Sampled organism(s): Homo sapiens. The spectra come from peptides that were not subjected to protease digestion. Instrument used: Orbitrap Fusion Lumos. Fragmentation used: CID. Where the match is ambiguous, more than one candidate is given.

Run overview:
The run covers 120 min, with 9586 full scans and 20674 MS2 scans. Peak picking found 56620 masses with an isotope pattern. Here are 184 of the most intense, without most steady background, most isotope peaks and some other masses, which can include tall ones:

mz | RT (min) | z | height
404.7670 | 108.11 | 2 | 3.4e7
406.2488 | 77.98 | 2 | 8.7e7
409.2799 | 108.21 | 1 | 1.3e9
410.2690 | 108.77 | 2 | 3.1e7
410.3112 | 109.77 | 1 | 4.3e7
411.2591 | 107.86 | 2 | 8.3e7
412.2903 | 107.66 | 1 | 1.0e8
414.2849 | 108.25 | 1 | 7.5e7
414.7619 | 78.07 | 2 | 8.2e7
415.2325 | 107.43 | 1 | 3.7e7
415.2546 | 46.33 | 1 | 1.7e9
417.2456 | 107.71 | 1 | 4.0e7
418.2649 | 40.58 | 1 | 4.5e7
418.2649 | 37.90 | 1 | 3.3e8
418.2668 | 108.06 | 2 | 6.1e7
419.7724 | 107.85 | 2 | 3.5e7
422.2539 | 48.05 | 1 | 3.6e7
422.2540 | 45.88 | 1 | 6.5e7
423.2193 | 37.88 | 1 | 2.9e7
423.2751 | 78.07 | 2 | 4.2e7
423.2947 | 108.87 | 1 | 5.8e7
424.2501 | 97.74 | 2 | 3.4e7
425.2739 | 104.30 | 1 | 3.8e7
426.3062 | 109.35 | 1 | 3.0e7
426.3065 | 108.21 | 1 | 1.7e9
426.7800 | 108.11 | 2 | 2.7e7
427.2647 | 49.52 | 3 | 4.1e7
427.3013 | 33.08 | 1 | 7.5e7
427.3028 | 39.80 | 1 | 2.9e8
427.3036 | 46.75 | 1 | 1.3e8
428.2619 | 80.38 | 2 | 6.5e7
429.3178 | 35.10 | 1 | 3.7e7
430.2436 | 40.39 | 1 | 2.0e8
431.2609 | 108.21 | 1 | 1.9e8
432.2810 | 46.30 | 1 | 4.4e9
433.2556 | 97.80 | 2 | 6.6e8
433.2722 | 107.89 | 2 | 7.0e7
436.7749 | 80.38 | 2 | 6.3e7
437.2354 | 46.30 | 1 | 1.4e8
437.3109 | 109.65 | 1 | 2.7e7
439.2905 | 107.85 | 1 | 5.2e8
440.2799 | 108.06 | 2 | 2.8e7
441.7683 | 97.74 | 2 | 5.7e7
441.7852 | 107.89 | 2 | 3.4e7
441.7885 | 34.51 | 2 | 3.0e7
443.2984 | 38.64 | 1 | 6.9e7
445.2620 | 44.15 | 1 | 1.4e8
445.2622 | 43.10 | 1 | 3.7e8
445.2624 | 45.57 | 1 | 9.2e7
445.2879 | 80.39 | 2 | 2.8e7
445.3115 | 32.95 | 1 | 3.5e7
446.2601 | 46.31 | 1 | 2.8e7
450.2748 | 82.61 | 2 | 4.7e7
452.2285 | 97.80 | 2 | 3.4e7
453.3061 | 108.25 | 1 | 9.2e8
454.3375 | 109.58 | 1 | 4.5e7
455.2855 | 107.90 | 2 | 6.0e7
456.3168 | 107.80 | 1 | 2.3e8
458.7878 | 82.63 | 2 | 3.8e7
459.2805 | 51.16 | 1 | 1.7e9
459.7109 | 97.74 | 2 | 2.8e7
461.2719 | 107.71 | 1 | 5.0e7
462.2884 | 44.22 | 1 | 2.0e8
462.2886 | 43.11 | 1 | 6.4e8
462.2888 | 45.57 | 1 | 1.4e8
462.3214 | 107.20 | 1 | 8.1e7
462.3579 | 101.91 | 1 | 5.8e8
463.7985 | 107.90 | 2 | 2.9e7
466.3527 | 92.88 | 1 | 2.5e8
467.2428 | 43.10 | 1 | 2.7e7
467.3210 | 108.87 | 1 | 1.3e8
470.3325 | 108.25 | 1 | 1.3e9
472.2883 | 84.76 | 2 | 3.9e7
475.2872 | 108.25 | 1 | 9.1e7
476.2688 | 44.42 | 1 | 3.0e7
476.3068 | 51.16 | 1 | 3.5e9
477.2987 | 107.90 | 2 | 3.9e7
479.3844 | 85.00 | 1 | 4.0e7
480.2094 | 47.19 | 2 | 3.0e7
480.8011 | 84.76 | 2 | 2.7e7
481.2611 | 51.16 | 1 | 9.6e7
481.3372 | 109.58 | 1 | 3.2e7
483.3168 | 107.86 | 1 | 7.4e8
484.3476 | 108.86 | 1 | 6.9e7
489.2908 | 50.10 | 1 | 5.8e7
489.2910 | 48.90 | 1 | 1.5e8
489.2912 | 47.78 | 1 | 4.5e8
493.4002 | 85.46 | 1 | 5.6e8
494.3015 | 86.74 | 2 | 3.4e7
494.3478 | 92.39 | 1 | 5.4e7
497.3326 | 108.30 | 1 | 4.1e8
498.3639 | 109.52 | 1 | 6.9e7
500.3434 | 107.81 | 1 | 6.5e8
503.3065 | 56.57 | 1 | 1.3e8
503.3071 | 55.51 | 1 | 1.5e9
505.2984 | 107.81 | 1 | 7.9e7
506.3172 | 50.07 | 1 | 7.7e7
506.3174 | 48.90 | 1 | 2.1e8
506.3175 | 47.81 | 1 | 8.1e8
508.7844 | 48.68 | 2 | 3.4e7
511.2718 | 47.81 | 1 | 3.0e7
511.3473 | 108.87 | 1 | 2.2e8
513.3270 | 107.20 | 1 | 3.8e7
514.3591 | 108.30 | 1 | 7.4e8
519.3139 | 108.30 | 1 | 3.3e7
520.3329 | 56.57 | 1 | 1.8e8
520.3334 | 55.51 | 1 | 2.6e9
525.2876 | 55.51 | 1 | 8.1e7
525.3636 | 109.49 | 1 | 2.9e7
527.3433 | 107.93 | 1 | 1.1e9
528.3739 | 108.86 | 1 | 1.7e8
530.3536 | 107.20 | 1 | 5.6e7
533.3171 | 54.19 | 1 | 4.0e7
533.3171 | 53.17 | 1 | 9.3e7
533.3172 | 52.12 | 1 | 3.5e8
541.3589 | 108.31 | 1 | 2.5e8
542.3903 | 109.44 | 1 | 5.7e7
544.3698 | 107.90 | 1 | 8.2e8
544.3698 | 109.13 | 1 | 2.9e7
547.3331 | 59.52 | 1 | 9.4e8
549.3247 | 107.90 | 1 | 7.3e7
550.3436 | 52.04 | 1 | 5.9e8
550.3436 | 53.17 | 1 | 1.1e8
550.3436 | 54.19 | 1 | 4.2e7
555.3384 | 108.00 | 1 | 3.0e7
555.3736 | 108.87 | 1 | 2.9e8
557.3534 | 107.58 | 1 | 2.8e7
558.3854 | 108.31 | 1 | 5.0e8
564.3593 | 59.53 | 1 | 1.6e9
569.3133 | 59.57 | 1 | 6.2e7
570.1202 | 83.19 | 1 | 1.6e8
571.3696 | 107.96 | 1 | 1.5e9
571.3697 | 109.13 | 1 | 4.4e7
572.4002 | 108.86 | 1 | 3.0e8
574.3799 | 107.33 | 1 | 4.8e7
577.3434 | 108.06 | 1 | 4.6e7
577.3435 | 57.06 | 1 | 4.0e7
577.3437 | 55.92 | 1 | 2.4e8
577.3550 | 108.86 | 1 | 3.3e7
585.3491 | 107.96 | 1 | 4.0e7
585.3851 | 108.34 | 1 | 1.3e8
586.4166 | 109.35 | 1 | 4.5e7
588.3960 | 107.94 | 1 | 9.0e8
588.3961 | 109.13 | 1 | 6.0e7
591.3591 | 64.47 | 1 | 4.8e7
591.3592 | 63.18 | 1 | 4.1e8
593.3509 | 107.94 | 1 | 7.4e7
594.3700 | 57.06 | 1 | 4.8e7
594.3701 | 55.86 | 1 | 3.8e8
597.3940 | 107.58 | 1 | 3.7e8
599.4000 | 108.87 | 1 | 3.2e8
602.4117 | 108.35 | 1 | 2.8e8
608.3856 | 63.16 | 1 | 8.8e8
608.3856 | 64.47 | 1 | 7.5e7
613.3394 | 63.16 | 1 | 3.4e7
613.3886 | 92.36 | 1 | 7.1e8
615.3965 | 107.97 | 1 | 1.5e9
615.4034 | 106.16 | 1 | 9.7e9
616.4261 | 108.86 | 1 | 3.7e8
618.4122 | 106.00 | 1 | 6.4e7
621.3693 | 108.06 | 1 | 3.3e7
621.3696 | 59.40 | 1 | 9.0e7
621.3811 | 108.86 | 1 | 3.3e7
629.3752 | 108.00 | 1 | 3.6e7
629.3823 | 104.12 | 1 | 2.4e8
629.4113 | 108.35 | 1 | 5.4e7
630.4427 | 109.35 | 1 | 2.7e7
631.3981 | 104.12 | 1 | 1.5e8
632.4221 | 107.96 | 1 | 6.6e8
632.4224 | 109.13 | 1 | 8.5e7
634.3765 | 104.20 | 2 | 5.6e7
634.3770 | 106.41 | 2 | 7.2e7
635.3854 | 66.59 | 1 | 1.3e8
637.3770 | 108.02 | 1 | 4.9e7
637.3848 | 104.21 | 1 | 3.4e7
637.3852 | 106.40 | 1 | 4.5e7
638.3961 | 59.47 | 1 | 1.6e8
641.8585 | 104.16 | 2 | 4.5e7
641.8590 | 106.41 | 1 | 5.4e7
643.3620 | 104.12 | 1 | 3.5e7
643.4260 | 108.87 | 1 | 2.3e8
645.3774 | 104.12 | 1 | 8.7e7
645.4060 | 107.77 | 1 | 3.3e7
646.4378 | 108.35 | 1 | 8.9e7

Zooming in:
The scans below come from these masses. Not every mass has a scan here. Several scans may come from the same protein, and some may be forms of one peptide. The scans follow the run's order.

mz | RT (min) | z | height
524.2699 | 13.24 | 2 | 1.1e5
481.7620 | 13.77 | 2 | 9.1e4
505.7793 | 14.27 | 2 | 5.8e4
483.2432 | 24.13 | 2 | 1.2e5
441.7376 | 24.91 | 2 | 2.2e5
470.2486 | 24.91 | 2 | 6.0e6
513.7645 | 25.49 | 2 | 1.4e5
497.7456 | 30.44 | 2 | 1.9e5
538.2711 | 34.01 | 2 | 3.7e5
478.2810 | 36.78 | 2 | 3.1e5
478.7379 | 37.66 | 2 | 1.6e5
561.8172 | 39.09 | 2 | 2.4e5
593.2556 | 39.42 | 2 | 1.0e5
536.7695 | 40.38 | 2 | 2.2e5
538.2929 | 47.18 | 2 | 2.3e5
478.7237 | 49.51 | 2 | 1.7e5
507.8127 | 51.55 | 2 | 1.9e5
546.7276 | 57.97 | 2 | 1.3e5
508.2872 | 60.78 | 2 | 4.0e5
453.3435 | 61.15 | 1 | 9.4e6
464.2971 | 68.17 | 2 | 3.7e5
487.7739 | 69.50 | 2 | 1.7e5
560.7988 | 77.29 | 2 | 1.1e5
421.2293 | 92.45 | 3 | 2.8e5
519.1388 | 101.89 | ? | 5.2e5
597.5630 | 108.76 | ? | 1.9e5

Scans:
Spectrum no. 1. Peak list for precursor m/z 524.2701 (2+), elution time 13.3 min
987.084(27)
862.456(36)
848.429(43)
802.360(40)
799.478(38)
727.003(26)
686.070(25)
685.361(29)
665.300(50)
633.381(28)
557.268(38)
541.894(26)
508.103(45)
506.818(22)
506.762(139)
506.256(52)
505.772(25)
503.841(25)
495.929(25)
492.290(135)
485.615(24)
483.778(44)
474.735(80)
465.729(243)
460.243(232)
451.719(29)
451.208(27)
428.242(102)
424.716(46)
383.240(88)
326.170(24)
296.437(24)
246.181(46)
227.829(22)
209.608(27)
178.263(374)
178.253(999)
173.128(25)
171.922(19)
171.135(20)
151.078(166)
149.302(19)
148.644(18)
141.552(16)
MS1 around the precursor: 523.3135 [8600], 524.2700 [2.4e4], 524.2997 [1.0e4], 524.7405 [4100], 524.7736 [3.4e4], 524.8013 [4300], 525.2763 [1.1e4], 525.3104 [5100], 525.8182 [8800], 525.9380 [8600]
Fragment assignments:
y2 +KV 246.181
y3 +H 383.240
y5 +IH 633.381
y7 +ND 862.456
b6 665.300
b7 +H 802.360
b8^2+ +K 465.729
ID: GQNDIHHKV - 0.90
Protein: Ras GTPase-activating protein-binding protein 2 (G3BP2, Q9UN86)

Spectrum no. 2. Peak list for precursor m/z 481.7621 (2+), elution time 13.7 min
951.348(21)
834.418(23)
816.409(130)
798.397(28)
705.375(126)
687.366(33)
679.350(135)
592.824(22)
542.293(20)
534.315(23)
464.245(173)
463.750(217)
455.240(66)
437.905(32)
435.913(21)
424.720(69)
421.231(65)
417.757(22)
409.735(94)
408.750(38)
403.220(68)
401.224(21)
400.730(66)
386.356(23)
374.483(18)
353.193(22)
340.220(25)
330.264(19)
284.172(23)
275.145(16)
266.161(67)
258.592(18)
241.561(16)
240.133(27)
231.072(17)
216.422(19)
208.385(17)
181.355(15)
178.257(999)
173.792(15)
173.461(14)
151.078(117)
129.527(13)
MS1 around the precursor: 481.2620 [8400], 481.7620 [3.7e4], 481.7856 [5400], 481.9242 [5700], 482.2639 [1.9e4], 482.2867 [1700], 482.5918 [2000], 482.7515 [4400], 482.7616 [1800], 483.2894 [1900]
Fragment assignments:
y2 +HK 284.172
y3 +H 421.231
y4 +I 534.315
y6 +GN 705.375
y6^2+ 353.193
y7^2+ +L 409.735
b6 542.293
b7 +H 679.350
b8 +H 816.409
y2-H2O 266.161
y3-H2O 403.220
y7-NH3^2+ 401.224
b3-H2O 240.133
b8-H2O 798.397
ID: GSLGNIHHK - 0.99
Protein: Microtubule-associated protein tau (MAPT, P10636)

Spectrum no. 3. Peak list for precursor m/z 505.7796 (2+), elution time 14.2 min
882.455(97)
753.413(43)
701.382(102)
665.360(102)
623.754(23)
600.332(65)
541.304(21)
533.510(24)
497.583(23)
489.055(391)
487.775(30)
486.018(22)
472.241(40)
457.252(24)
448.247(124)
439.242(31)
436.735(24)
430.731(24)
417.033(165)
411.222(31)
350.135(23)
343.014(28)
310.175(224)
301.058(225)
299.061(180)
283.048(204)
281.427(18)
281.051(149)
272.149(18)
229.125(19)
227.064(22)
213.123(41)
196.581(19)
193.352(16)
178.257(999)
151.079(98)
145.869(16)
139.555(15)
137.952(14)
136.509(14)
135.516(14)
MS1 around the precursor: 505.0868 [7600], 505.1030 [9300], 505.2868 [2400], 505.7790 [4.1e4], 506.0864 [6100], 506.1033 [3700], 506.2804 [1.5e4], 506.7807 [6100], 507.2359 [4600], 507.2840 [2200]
Fragment assignments:
y2 +PP 213.123
y3 +P 310.175
y4 +T 411.222
y7 +VDK 753.413
y8 +E 882.455
b4 472.241
b5 +K 600.332
b6 +T 701.382
b8^2+ +PP 448.247
b8-H2O^2+ 439.242
ID: KEVDKTPPP - 0.99
Protein: Ankyrin repeat and SAM domain-containing protein 1A (ANKS1A, Q92625)

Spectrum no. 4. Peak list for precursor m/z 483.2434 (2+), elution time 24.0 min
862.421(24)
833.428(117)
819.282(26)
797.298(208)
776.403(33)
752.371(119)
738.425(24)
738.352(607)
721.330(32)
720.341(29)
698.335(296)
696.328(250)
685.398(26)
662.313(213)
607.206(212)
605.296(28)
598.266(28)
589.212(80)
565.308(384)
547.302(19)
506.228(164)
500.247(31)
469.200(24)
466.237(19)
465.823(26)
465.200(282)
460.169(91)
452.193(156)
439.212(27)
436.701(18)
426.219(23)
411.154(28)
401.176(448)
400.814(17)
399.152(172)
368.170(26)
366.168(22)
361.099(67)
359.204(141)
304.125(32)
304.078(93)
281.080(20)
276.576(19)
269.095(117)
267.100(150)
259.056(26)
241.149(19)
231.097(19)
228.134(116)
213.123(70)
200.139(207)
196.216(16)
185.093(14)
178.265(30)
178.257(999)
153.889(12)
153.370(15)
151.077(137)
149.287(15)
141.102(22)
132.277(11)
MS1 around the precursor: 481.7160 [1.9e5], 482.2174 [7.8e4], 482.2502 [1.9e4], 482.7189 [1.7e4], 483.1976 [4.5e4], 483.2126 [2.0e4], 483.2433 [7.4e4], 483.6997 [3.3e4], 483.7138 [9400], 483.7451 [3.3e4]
Fragment assignments:
y4 304.125
y5 +P 401.176
y6 +V 500.247
y8 +TH 738.352
y9^2+ +I 426.219
b2 +NI 228.134
b4 +TH 466.237
b5 +V 565.308
b8 +PGG 776.403
b9 +G 833.428
y8-H2O 720.341
y8-NH3 721.330
b5-H2O 547.302
a2 200.139
ID: NITHVPGGGN - 0.99
Protein: Microtubule-associated protein tau (MAPT, P10636)

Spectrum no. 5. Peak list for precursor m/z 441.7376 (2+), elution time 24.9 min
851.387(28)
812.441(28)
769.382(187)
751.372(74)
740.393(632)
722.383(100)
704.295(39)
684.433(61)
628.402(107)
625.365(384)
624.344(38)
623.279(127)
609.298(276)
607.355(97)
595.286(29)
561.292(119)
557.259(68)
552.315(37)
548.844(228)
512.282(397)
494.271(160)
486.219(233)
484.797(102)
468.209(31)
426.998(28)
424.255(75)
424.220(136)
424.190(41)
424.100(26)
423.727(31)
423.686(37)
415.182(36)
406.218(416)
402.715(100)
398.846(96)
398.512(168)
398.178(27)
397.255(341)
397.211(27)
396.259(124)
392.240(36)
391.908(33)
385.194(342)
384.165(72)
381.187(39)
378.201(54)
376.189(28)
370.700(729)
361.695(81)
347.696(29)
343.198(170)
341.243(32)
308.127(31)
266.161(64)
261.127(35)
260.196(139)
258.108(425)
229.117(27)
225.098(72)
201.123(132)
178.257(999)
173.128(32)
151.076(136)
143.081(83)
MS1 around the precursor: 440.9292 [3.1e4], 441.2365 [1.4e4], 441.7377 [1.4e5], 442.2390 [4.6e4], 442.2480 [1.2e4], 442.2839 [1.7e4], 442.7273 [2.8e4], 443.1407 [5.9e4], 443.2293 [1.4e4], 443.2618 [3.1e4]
Fragment assignments:
y2 +KL 260.196
y3 +H 397.255
y4 +D 512.282
y5 +I 625.365
y6 +D 740.393
y6^2+ 370.700
y7^2+ +A 406.218
b2 +AA 143.081
b3 +D 258.108
b5 +ID 486.219
b6 +H 623.279
b7 +K 751.372
b7^2+ 376.189
y4-H2O 494.271
y5-H2O 607.355
y6-H2O 722.383
y6-H2O^2+ 361.695
y7-H2O^2+ 397.211
b5-H2O 468.209
a6 595.286
internal-DI-CO 201.123
internal-DI 229.117
internal-HK 266.161
internal-DHK 381.187
internal-ADID 415.182
ID: AADIDHKL - 0.99
Protein: Splicing factor 3B subunit 1 (SF3B1, O75533)

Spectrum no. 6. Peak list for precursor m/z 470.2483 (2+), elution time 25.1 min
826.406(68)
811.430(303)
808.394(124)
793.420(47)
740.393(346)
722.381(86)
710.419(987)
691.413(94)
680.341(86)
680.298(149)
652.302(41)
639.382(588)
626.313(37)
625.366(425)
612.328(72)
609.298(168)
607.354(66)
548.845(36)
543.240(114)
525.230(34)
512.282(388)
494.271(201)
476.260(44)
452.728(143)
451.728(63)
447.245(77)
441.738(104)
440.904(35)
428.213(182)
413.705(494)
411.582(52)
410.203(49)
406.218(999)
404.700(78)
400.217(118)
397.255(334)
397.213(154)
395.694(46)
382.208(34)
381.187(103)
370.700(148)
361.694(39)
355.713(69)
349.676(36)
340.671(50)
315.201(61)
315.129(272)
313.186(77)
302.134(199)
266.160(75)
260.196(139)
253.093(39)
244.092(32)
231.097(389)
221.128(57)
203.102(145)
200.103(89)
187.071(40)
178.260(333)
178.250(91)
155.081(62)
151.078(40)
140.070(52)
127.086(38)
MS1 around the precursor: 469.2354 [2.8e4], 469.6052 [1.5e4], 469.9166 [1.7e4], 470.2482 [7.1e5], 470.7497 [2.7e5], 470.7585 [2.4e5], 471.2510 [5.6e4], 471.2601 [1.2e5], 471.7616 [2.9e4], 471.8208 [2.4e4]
Compared with scan 5, this peptide measures about 57.02 Da heavier. The peaks in common include that scan's y2, y3, y4, y5, y6, y6^2+ and y7^2+. Shifted by that mass: scan 5's b2 to 200.103 (b3 here), b3 to 315.129 (b4 here), b5 to 543.240 (b6 here), b6 to 680.298 (b7 here), b7 to 808.394 (b8 here).
Fragment assignments:
y2 +KL 260.196
y3 +H 397.255
y4 +D 512.282
y5 +I 625.366
y5^2+ 313.186
y6 +D 740.393
y6^2+ 370.700
y7 +A 811.430
y7^2+ 406.218
y8^2+ +A 441.738
b3 +GAA 200.103
b4 +D 315.129
b5 +I 428.213
b6 +D 543.240
b7 +H 680.298
b8 +K 808.394
b8^2+ 404.700
y4-H2O 494.271
y5-H2O 607.354
y6-H2O 722.381
y6-H2O^2+ 361.694
y7-H2O 793.420
y7-H2O^2+ 397.213
b5-H2O 410.203
b6-H2O 525.230
b8-H2O^2+ 395.694
a5 400.217
a7 652.302
internal-AD 187.071
internal-DH 253.093
internal-HK 266.160
internal-DHK 381.187
ID: GAADIDHKL - 0.99
Protein: Splicing factor 3B subunit 1 (SF3B1, O75533)
Likely also present: TEAPLNPKA [z=2] - b2 231.097, b3 302.134, y3 315.201, b6 626.313, y6 639.382, y7 710.419

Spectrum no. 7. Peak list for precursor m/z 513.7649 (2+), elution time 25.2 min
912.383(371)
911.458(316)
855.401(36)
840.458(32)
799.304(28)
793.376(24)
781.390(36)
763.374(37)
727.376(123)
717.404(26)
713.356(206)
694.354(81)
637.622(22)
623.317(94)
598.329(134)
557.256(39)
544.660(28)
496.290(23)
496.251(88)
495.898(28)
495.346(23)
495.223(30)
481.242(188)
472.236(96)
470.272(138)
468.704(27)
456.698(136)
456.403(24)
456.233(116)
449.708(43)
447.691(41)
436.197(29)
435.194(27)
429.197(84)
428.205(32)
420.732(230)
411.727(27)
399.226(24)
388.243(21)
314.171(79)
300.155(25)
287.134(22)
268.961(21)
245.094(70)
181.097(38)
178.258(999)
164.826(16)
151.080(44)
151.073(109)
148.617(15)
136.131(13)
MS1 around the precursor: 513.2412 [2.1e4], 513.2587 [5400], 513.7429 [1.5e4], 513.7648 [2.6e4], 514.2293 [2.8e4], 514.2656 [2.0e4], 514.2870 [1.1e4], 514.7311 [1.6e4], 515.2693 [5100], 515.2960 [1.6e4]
Fragment assignments:
y3 +PTP 314.171
y4 +R 470.272
y5 +Q 598.329
y6 +E 727.376
y7 +I 840.458
y7^2+ 420.732
b3 +GEI 300.155
b4 +E 429.197
b5 +Q 557.256
b6 +R 713.356
b8 +PT 911.458
b8^2+ 456.233
y7-H2O^2+ 411.727
b7-NH3 793.376
ID: GEIEQRPTP - 0.99
Protein: FERM, ARHGEF and pleckstrin domain-containing protein 1 (FARP1, Q9Y4F1)

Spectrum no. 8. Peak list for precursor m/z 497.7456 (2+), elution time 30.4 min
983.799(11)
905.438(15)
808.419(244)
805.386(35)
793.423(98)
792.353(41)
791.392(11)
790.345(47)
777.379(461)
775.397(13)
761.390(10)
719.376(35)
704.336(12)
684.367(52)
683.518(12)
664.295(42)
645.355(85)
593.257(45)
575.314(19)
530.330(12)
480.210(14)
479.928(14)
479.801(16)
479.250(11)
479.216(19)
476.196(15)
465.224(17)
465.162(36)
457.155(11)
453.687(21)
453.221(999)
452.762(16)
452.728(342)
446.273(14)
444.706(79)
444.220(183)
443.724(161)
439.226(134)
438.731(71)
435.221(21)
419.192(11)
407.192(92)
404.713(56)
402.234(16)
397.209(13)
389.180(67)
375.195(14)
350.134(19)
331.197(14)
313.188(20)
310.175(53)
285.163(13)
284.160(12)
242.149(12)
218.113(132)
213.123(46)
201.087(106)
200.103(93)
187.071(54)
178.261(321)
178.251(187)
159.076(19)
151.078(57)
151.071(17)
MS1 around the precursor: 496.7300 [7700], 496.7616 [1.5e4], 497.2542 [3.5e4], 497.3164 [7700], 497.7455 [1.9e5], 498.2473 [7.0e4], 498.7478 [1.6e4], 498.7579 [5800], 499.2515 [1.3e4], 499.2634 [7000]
Fragment assignments:
y2 +QA 218.113
y3 +I 331.197
y4 +A 402.234
y5 +K 530.330
y6 +D 645.355
y7 +Y 808.419
y7^2+ 404.713
b2 +GE 187.071
b3 +Y 350.134
b4 +D 465.162
b5 +K 593.257
b6 +A 664.295
b7 +I 777.379
b8 +Q 905.438
b8^2+ 453.221
y2-H2O 200.103
y2-NH3 201.087
y3-H2O 313.188
y7-NH3 791.392
b8-H2O^2+ 444.220
b8-NH3^2+ 444.706
a2 159.076
internal-IQ 242.149
internal-YDK 407.192
ID: GEYDKAIQA - 0.99
Protein: Superkiller complex protein 3 (SKIC3, Q6PGP7)
Likely also present: AEFAERTVA [z=2] - b4 419.192, y4 446.273, y5 575.314, b6 704.336, y7 793.423, b7 805.386

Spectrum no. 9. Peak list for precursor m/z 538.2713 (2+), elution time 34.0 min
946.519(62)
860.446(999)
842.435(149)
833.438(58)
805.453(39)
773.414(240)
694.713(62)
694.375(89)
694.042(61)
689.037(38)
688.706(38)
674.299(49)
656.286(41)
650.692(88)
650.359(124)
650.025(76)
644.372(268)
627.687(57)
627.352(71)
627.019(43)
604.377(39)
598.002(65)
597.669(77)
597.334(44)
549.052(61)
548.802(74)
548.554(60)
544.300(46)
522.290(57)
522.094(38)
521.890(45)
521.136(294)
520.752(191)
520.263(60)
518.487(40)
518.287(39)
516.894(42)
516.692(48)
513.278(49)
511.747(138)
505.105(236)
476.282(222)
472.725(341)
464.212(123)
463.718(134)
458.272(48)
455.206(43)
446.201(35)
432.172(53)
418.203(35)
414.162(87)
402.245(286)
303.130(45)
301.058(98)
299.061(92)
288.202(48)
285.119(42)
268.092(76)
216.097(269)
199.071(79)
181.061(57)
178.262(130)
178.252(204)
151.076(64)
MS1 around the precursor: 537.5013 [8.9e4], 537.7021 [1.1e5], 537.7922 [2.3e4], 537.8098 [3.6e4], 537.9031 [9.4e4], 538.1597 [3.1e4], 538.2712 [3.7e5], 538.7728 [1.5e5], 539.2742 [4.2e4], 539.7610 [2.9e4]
Fragment assignments:
y2 +RL 288.202
y3 +N 402.245
y5 +LE 644.372
y6 +E 773.414
y7 +S 860.446
b2 +SQ 216.097
b3 +S 303.130
b4 +E 432.172
b6 +LE 674.299
b8^2+ +NR 472.725
y4-H2O 513.278
y7-H2O 842.435
b2-NH3 199.071
b3-H2O 285.119
b4-H2O 414.162
b6-H2O 656.286
b8-H2O^2+ 463.718
b8-NH3^2+ 464.212
ID: SQSELENRL - 0.99
Protein: Golgin subfamily A member 5 (GOLGA5, Q8TBA6)

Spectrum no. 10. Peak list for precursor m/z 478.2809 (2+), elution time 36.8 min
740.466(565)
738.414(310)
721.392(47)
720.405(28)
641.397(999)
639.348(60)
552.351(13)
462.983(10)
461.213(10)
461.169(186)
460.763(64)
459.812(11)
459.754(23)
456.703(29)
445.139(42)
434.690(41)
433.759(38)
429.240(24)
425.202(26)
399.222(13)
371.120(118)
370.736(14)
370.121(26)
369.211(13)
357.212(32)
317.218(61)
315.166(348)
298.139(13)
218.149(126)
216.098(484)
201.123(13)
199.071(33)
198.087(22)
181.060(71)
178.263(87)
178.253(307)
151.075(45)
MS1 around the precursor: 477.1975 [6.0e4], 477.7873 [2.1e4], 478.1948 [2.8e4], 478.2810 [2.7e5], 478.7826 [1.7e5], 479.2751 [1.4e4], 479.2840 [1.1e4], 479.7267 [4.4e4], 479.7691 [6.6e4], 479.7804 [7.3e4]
Fragment assignments:
y2 +KA 218.149
y3 +V 317.218
y6 +PNI 641.397
y7 +V 740.466
y7^2+ 370.736
b2 +SQ 216.098
b3 +V 315.166
b6 +PNI 639.348
b7 +V 738.414
b8^2+ +K 433.759
y2-NH3 201.123
b2-H2O 198.087
b2-NH3 199.071
b3-NH3 298.139
b7-H2O 720.405
b7-NH3 721.392
internal-PNIVK 552.351
ID: SQVPNIVKA - 0.99
Protein: Cullin-associated NEDD8-dissociated protein 1 (CAND1, Q86VP6)

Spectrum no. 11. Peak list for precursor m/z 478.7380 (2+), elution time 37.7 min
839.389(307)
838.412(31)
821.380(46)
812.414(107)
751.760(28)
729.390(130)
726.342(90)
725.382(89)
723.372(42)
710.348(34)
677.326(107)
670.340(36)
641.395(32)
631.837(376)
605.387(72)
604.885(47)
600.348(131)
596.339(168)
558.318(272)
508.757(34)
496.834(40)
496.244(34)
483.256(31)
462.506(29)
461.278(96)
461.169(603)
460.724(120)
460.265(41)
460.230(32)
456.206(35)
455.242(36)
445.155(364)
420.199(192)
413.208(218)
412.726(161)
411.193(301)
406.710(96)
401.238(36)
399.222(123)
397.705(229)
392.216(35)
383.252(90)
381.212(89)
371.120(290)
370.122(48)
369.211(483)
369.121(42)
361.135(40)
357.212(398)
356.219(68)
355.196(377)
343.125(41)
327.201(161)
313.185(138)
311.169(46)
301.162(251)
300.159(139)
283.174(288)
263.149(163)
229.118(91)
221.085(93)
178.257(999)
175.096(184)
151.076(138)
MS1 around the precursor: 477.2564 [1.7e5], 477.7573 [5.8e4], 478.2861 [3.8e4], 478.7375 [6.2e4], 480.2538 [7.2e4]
Fragment assignments:
y4 483.256
y5 +I 596.339
y6 +E 725.382
y7 +S 812.414
y7^2+ 406.710
b4 361.135
b7 +IHV 710.348
b8 +E 839.389
b8^2+ 420.199
y2-H2O 229.118
y7-H2O^2+ 397.705
b4-H2O 343.125
b5-H2O 456.206
b8-H2O 821.380
b8-H2O^2+ 411.193
ID: SGSEIHVEV - 0.99
Protein: Proliferation marker protein Ki-67 (MKI67, P46013)

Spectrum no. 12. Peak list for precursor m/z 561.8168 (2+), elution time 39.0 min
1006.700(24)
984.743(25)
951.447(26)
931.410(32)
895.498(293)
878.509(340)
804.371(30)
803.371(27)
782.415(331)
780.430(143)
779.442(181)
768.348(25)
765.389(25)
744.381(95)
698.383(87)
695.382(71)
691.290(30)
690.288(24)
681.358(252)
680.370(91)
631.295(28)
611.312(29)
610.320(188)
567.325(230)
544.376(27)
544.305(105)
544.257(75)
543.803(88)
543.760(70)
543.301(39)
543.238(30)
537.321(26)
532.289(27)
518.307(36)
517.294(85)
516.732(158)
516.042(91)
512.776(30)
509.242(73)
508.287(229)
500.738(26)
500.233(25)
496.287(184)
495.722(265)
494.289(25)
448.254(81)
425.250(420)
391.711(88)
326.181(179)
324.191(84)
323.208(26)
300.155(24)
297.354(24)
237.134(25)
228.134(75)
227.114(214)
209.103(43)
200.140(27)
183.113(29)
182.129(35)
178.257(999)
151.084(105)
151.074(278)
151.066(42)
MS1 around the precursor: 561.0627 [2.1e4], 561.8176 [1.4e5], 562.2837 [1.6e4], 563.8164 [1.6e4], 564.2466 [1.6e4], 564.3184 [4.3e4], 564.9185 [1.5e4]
Fragment assignments:
y2 +HA 227.114
y3 +V 326.181
y4 +V 425.250
y5 +A 496.287
y6 +A 567.325
y7 +Q 695.382
y8 +S 782.415
y8^2+ 391.711
y9 +I 895.498
y9^2+ 448.254
b2 +QV 228.134
b7 698.383
b10^2+ +VVH 517.294
y2-H2O 209.103
y8-NH3 765.389
b3-H2O 323.208
b3-NH3 324.191
b6-NH3 610.320
b7-H2O 680.370
b7-NH3 681.358
b8-H2O 779.442
b8-NH3 780.430
b9-H2O 878.509
b10-H2O^2+ 508.287
a2 200.140
internal-VH 237.134
ID: QVISQAAVVHA - 0.99
Protein: Regulator of microtubule dynamics protein 1 (RMDN1, Q96DB5)

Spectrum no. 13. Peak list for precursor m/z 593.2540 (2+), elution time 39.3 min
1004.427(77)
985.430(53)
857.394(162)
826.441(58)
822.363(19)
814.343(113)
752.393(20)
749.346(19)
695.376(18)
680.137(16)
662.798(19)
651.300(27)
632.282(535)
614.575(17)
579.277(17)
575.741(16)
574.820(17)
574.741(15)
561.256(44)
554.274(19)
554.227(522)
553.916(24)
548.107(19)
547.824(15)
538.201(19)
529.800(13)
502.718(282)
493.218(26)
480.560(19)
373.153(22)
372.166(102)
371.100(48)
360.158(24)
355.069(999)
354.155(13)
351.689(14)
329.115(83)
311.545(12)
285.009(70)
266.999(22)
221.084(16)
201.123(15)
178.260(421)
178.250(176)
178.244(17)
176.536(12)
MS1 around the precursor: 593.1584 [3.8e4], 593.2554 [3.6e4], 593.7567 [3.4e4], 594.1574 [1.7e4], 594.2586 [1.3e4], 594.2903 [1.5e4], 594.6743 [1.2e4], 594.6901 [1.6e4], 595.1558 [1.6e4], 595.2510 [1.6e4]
Fragment assignments:
y2 +M(ox)Y 329.115
y4 +PQ 554.227
y6 +PY 814.343
b3 +HAY 372.166
b5 +PY 632.282
b7 +PQ 857.394
b8 +M(ox) 1004.427
b8^2+ 502.718
b3-H2O 354.155
p-CH4SO^2+ 561.256
internal-PQM(ox) 373.153
ID: HAYPYPQM(ox)Y - 0.99
Protein: Zinc finger protein 608 (ZNF608, Q9ULD9)

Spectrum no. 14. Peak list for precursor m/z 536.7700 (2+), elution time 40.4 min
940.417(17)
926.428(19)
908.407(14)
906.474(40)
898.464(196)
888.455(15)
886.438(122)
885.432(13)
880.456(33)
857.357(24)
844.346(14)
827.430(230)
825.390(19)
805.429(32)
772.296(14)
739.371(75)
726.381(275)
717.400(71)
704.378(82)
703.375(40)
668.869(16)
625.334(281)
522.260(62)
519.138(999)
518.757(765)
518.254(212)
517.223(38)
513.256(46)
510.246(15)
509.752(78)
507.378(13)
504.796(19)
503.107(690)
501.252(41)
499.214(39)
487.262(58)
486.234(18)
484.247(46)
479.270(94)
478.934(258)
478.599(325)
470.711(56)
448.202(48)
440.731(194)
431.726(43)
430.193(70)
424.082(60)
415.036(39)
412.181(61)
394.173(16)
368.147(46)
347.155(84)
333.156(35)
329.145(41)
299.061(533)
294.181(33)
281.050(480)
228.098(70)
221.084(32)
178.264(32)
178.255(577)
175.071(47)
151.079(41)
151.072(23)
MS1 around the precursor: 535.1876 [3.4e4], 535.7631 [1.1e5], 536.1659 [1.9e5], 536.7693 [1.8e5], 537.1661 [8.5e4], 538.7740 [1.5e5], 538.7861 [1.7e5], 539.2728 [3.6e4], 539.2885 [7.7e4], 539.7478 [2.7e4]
Fragment assignments:
y2 +FK 294.181
y5 +SPF 625.334
y6 +T 726.381
y7 +T 827.430
y8 +A 898.464
b2 +SS 175.071
b4 +AT 347.155
b5 +T 448.202
b9 926.428
y8-H2O 880.456
y8-H2O^2+ 440.731
y9-H2O^2+ 484.247
b3-H2O 228.098
b4-H2O 329.145
b5-H2O 430.193
b6-H2O 517.223
b9-H2O 908.407
ID: SSATTSPFFK - 0.99
Protein: Protein numb homolog (NUMB, P49757)
Likely also present: NAFKEITTM(ox) [z=2] - b3 333.156, y3 368.147, b6 703.375, y7 885.432

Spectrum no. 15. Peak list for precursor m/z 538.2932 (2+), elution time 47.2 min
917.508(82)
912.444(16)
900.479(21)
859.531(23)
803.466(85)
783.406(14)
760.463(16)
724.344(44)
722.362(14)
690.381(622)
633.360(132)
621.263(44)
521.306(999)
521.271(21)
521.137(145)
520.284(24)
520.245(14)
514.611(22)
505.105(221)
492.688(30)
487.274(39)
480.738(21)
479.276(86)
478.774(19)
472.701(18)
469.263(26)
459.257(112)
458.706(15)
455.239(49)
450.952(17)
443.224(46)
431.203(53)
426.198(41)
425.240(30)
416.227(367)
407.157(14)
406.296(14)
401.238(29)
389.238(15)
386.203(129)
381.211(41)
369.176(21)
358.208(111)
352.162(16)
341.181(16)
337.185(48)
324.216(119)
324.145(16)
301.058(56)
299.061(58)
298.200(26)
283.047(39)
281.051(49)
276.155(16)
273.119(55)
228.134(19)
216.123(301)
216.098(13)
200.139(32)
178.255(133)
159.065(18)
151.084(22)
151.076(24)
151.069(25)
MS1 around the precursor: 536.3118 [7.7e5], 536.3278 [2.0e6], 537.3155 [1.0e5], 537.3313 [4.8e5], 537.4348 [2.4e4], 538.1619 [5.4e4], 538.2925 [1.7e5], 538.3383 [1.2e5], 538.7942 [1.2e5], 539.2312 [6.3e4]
Fragment assignments:
y2 +EK 276.155
y3 +L 389.238
y5 +PF 633.360
y6 +G 690.381
y7 +I 803.466
y8 +N 917.508
y8^2+ 459.257
b3 +SAN 273.119
b4 +I 386.203
b5 +G 443.224
y8-NH3 900.479
b4-NH3 369.176
b5-NH3 426.198
b8-NH3 783.406
b9-NH3 912.444
a4 358.208
ID: SANIGPFLEK - 0.99
Protein: Nuclear receptor coactivator 4 (NCOA4, Q13772)

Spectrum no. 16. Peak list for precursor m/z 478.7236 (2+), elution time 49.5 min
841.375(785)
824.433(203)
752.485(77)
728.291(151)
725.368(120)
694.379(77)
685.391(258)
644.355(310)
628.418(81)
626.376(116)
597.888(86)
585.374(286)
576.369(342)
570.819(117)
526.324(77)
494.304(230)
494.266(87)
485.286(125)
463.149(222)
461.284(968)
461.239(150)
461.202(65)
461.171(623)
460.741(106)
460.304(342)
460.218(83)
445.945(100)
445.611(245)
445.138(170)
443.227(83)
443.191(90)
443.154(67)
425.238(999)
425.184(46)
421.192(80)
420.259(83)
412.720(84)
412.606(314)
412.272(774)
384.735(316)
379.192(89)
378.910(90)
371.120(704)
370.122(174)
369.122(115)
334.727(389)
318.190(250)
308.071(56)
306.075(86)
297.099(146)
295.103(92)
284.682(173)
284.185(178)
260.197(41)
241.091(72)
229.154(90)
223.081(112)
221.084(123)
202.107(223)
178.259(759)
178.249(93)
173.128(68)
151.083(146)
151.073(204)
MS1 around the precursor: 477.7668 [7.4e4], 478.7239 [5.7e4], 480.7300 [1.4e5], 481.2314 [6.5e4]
Fragment assignments:
y2 +LP 229.154
b4 463.149
b7 +PPA 728.291
b8 +L 841.375
b4-H2O 445.138
ID: GEM(ox)EPPALP - 0.65
Protein: Telomere length regulation protein TEL2 homolog (TELO2, Q9Y4R8), if the peptide is right

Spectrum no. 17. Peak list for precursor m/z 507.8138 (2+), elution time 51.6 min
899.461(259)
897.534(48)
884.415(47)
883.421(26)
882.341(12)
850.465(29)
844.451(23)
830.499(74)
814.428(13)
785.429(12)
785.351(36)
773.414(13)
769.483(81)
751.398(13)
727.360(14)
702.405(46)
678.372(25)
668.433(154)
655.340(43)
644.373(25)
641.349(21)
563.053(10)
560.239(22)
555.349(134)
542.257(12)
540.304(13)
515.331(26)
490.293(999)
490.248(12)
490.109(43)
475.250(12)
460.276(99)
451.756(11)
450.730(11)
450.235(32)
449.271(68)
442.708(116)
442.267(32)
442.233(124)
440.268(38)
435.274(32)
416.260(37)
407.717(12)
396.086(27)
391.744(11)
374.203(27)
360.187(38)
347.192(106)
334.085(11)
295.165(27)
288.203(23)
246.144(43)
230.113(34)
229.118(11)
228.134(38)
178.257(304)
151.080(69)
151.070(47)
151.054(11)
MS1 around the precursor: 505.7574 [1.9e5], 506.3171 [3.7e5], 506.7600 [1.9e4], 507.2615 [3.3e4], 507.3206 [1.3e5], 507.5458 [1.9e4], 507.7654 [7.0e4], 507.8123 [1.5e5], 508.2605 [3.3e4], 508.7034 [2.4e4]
Fragment assignments:
y2 +QV 246.144
y3 +T 347.192
y4 +L 460.276
y6 +EI 702.405
y7 +K 830.499
b4 442.267
b5 +I 555.349
b6 +L 668.433
b7 +T 769.483
b8 +Q 897.534
b8^2+ 449.271
y2-H2O 228.134
y2-NH3 229.118
b8-H2O^2+ 440.268
ID: AIKEILTQV - 0.99
Protein: Clusterin-associated protein 1 (CLUAP1, Q96AJ1)

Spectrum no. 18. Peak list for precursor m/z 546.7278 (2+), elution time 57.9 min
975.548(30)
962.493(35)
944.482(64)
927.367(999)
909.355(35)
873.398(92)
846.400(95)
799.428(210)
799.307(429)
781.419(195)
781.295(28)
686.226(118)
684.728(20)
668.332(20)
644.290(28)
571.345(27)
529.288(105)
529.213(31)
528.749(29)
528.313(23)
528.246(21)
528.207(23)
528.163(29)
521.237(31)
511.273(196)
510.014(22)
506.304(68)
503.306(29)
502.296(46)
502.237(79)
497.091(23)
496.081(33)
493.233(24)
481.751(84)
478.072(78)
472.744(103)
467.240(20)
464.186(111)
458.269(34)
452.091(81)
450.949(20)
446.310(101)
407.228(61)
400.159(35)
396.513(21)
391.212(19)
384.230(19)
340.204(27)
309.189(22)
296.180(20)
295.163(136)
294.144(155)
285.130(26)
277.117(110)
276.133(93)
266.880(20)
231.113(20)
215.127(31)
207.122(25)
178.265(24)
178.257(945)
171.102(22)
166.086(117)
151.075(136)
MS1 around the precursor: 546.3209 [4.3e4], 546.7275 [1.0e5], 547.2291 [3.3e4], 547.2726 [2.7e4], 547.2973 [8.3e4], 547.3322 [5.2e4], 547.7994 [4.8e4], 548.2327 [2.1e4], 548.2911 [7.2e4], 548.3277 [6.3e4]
Fragment assignments:
y1 +F 166.086
y2 +Q 294.144
y3 +I 407.228
b7 686.226
b8 +I 799.307
b9 +Q 927.367
y2-H2O 276.133
y2-NH3 277.117
b8-H2O 781.295
b9-H2O 909.355
ID: GPGDDDEIQF - 0.90
Protein: Eukaryotic translation initiation factor 1A, Y-chromosomal (EIF1AY, O14602) (or a close relative)

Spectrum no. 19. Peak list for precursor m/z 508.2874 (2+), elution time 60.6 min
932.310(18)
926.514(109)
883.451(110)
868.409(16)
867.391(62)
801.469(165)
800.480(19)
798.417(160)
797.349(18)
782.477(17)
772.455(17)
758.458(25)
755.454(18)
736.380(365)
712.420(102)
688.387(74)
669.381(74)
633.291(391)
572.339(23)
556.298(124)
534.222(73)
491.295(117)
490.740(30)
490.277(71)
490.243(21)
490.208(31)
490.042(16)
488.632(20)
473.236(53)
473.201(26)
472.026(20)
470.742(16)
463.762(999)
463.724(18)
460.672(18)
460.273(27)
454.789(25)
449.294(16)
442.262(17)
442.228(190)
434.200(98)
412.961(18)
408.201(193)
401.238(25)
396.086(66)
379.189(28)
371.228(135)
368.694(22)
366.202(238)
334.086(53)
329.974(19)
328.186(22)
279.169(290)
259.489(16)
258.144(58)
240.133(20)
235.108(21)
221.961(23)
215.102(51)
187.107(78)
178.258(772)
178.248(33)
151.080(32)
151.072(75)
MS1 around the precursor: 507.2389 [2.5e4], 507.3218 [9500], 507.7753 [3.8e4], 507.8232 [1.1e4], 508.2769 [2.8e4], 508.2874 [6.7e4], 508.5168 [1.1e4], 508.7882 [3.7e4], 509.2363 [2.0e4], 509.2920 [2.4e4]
Fragment assignments:
y4 460.273
y6 +EV 688.387
y7 +I 801.469
y7^2+ 401.238
b2 +DV 215.102
b3 +I 328.186
b5 +EV 556.298
b6 +I 669.381
b7 +E 798.417
b8 +K 926.514
b8^2+ 463.762
y4-H2O 442.262
a2 187.107
internal-IEK 371.228
ID: DVIEVIEKA - 0.99
Protein: DNA-directed RNA polymerase II subunit RPB1 (POLR2A, P24928)

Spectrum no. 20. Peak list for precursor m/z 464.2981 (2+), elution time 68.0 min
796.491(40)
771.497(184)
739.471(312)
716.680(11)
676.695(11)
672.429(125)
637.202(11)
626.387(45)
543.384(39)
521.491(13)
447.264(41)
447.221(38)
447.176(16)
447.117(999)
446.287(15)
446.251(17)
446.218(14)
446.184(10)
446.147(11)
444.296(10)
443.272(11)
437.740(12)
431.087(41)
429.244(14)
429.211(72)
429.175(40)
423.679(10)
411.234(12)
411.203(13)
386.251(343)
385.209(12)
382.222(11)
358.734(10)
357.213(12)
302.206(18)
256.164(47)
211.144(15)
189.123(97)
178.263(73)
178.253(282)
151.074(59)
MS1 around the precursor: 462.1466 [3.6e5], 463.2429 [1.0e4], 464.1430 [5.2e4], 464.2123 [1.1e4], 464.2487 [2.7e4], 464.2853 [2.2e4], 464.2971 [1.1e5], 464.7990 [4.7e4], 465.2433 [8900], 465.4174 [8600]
Fragment assignments:
y2 +GL 189.123
y3 +I 302.206
y5 +KL 543.384
y6 +E 672.429
y7 +V 771.497
y7^2+ 386.251
b3 +GVV 256.164
b4 +E 385.209
b6 +KL 626.387
b7 +I 739.471
b8 +G 796.491
a4 357.213
ID: GVVEKLIGL - 0.99
Protein: Synaptic vesicle membrane protein VAT-1 homolog-like (VAT1L, Q9HCJ6)

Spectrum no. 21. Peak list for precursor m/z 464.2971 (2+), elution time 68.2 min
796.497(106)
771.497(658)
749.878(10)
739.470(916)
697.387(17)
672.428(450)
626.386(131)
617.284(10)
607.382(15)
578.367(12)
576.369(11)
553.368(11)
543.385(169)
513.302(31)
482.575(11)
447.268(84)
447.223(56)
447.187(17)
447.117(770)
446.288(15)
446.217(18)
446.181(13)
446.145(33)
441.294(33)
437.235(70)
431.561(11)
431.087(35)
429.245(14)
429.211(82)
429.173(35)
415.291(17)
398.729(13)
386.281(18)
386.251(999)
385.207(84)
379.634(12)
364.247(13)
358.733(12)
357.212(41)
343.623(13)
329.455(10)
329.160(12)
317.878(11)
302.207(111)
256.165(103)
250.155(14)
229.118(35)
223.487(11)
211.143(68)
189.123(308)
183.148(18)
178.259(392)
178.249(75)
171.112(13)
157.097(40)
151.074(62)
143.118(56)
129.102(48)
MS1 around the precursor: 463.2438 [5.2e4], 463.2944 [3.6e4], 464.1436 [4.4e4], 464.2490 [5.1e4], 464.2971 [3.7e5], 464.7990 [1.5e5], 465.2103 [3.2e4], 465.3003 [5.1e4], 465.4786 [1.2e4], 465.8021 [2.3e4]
Same precursor as scan 20 and at about the same time. Shared peaks include scan 20's b7, b8, y2, y3, y5, y6, y7 and y7^2+.
Fragment assignments:
y2 +GL 189.123
y3 +I 302.207
y4 +L 415.291
y5 +K 543.385
y6 +E 672.428
y7 +V 771.497
y7^2+ 386.251
b2 +GV 157.097
b3 +V 256.165
b4 +E 385.207
b5 +K 513.302
b6 +L 626.386
b7 +I 739.470
b8 +G 796.497
y2-H2O 171.112
a2 129.102
a4 357.212
internal-VE 229.118
ID: GVVEKLIGL - 0.99
Protein: Synaptic vesicle membrane protein VAT-1 homolog-like (VAT1L, Q9HCJ6)

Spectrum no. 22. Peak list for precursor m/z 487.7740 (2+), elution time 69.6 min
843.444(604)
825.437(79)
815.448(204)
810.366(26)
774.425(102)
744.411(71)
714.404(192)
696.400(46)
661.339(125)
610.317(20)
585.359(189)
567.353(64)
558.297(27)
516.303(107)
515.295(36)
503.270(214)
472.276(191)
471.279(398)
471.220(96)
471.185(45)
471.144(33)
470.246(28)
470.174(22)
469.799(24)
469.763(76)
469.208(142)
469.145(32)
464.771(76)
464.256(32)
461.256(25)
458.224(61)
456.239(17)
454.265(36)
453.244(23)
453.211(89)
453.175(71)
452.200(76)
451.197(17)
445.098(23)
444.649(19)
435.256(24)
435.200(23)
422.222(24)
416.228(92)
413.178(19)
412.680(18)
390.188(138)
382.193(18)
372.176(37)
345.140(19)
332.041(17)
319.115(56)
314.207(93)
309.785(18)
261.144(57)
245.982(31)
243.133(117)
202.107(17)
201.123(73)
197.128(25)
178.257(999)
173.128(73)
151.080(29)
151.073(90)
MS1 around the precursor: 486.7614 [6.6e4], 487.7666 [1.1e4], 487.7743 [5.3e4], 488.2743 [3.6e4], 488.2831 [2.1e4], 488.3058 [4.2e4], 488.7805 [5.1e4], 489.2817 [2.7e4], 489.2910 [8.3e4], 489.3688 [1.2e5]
Fragment assignments:
y2 +EI 261.144
y3 +E 390.188
y4 +I 503.270
y6 +GT 661.339
y7 +I 774.425
b2 +TV 201.123
b3 +I 314.207
b5 +GT 472.276
b6 +I 585.359
b7 +E 714.404
b8 +E 843.444
y2-H2O 243.133
y3-H2O 372.176
b5-H2O 454.265
b6-H2O 567.353
b8-H2O 825.437
a2 173.128
a8 815.448
ID: TVIGTIEEI - 0.99
Protein: AP-4 complex subunit beta-1 (AP4B1, Q9Y6B7)
Likely also present: SAADLVHFL [z=2] - b4 345.140, y3 416.228, b5 458.224, y4 515.295

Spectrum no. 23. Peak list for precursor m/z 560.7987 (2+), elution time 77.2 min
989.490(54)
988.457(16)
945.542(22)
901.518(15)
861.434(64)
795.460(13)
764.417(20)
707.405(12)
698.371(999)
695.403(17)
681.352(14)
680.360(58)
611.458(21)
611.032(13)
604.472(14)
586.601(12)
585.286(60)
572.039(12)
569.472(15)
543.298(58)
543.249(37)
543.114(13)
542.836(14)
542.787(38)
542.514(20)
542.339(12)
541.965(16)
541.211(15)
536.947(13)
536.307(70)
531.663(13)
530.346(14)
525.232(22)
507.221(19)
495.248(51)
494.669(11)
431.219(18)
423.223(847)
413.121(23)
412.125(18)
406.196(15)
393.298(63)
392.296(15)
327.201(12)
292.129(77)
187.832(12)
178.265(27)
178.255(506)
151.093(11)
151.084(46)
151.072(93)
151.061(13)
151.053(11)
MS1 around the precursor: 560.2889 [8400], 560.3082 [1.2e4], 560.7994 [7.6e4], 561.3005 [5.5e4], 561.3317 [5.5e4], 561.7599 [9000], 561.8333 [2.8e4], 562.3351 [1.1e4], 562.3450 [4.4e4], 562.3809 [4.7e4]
Fragment assignments:
y3 +YQL 423.223
y4 +I 536.307
y6 +DL 764.417
b5 585.286
b6 +I 698.371
b7 +Y 861.434
b8 +Q 989.490
y3-NH3 406.196
b6-H2O 680.360
internal-YQ 292.129
ID: EQVDLIYQL - 0.99
Protein: Nuclear receptor coactivator 4 (NCOA4, Q13772)

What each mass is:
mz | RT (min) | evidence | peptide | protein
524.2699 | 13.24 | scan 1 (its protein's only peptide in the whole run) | GQNDIHHKV | G3BP2 (rests on one peptide)
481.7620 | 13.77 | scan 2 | GSLGNIHHK | MAPT
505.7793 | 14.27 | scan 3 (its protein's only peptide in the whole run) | KEVDKTPPP | ANKS1A (rests on one peptide)
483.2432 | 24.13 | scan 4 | NITHVPGGGN | MAPT
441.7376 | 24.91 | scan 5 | AADIDHKL | SF3B1
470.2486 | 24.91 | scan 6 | GAADIDHKL | SF3B1
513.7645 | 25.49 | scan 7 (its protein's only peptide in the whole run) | GEIEQRPTP | FARP1 (rests on one peptide)
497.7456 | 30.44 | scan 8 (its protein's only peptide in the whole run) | GEYDKAIQA | SKIC3 (rests on one peptide)
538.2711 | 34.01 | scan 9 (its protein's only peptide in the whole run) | SQSELENRL | GOLGA5 (rests on one peptide)
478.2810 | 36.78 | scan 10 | SQVPNIVKA | CAND1
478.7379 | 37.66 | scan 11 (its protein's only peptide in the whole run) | SGSEIHVEV | MKI67 (rests on one peptide)
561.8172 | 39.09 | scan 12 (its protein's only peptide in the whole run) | QVISQAAVVHA | RMDN1 (rests on one peptide)
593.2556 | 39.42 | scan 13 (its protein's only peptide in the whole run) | HAYPYPQM(ox)Y | ZNF608 (rests on one peptide)
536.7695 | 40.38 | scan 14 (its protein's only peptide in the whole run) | SSATTSPFFK | NUMB (rests on one peptide)
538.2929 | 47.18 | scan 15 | SANIGPFLEK | NCOA4
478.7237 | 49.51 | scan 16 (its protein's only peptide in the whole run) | GEM(ox)EPPALP (uncertain) | TELO2, if the peptide is right (rests on one peptide)
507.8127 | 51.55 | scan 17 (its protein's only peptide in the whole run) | AIKEILTQV | CLUAP1 (rests on one peptide)
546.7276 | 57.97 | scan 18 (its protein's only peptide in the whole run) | GPGDDDEIQF | EIF1AY (or a close relative) (rests on one peptide)
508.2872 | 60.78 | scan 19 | DVIEVIEKA | POLR2A
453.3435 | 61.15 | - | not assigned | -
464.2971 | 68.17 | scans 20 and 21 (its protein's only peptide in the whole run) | GVVEKLIGL | VAT1L (rests on one peptide)
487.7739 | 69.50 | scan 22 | TVIGTIEEI | AP4B1
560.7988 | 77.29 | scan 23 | EQVDLIYQL | NCOA4
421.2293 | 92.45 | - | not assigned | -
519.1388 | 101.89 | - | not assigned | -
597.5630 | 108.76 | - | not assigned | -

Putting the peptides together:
- Scans 2 and 4: 2 peptides of Microtubule-associated protein tau (MAPT, P10636). These scans cover residues 640-648 and 676-685 of its 758 residues.
- Scans 5 and 6: 2 peptides of Splicing factor 3B subunit 1 (SF3B1, O75533). These scans cover residues 880-888 of its 1304 residues.
- Scans 15 and 23: 2 peptides of Nuclear receptor coactivator 4 (NCOA4, Q13772). These scans cover residues 72-80 and 172-181 of its 614 residues.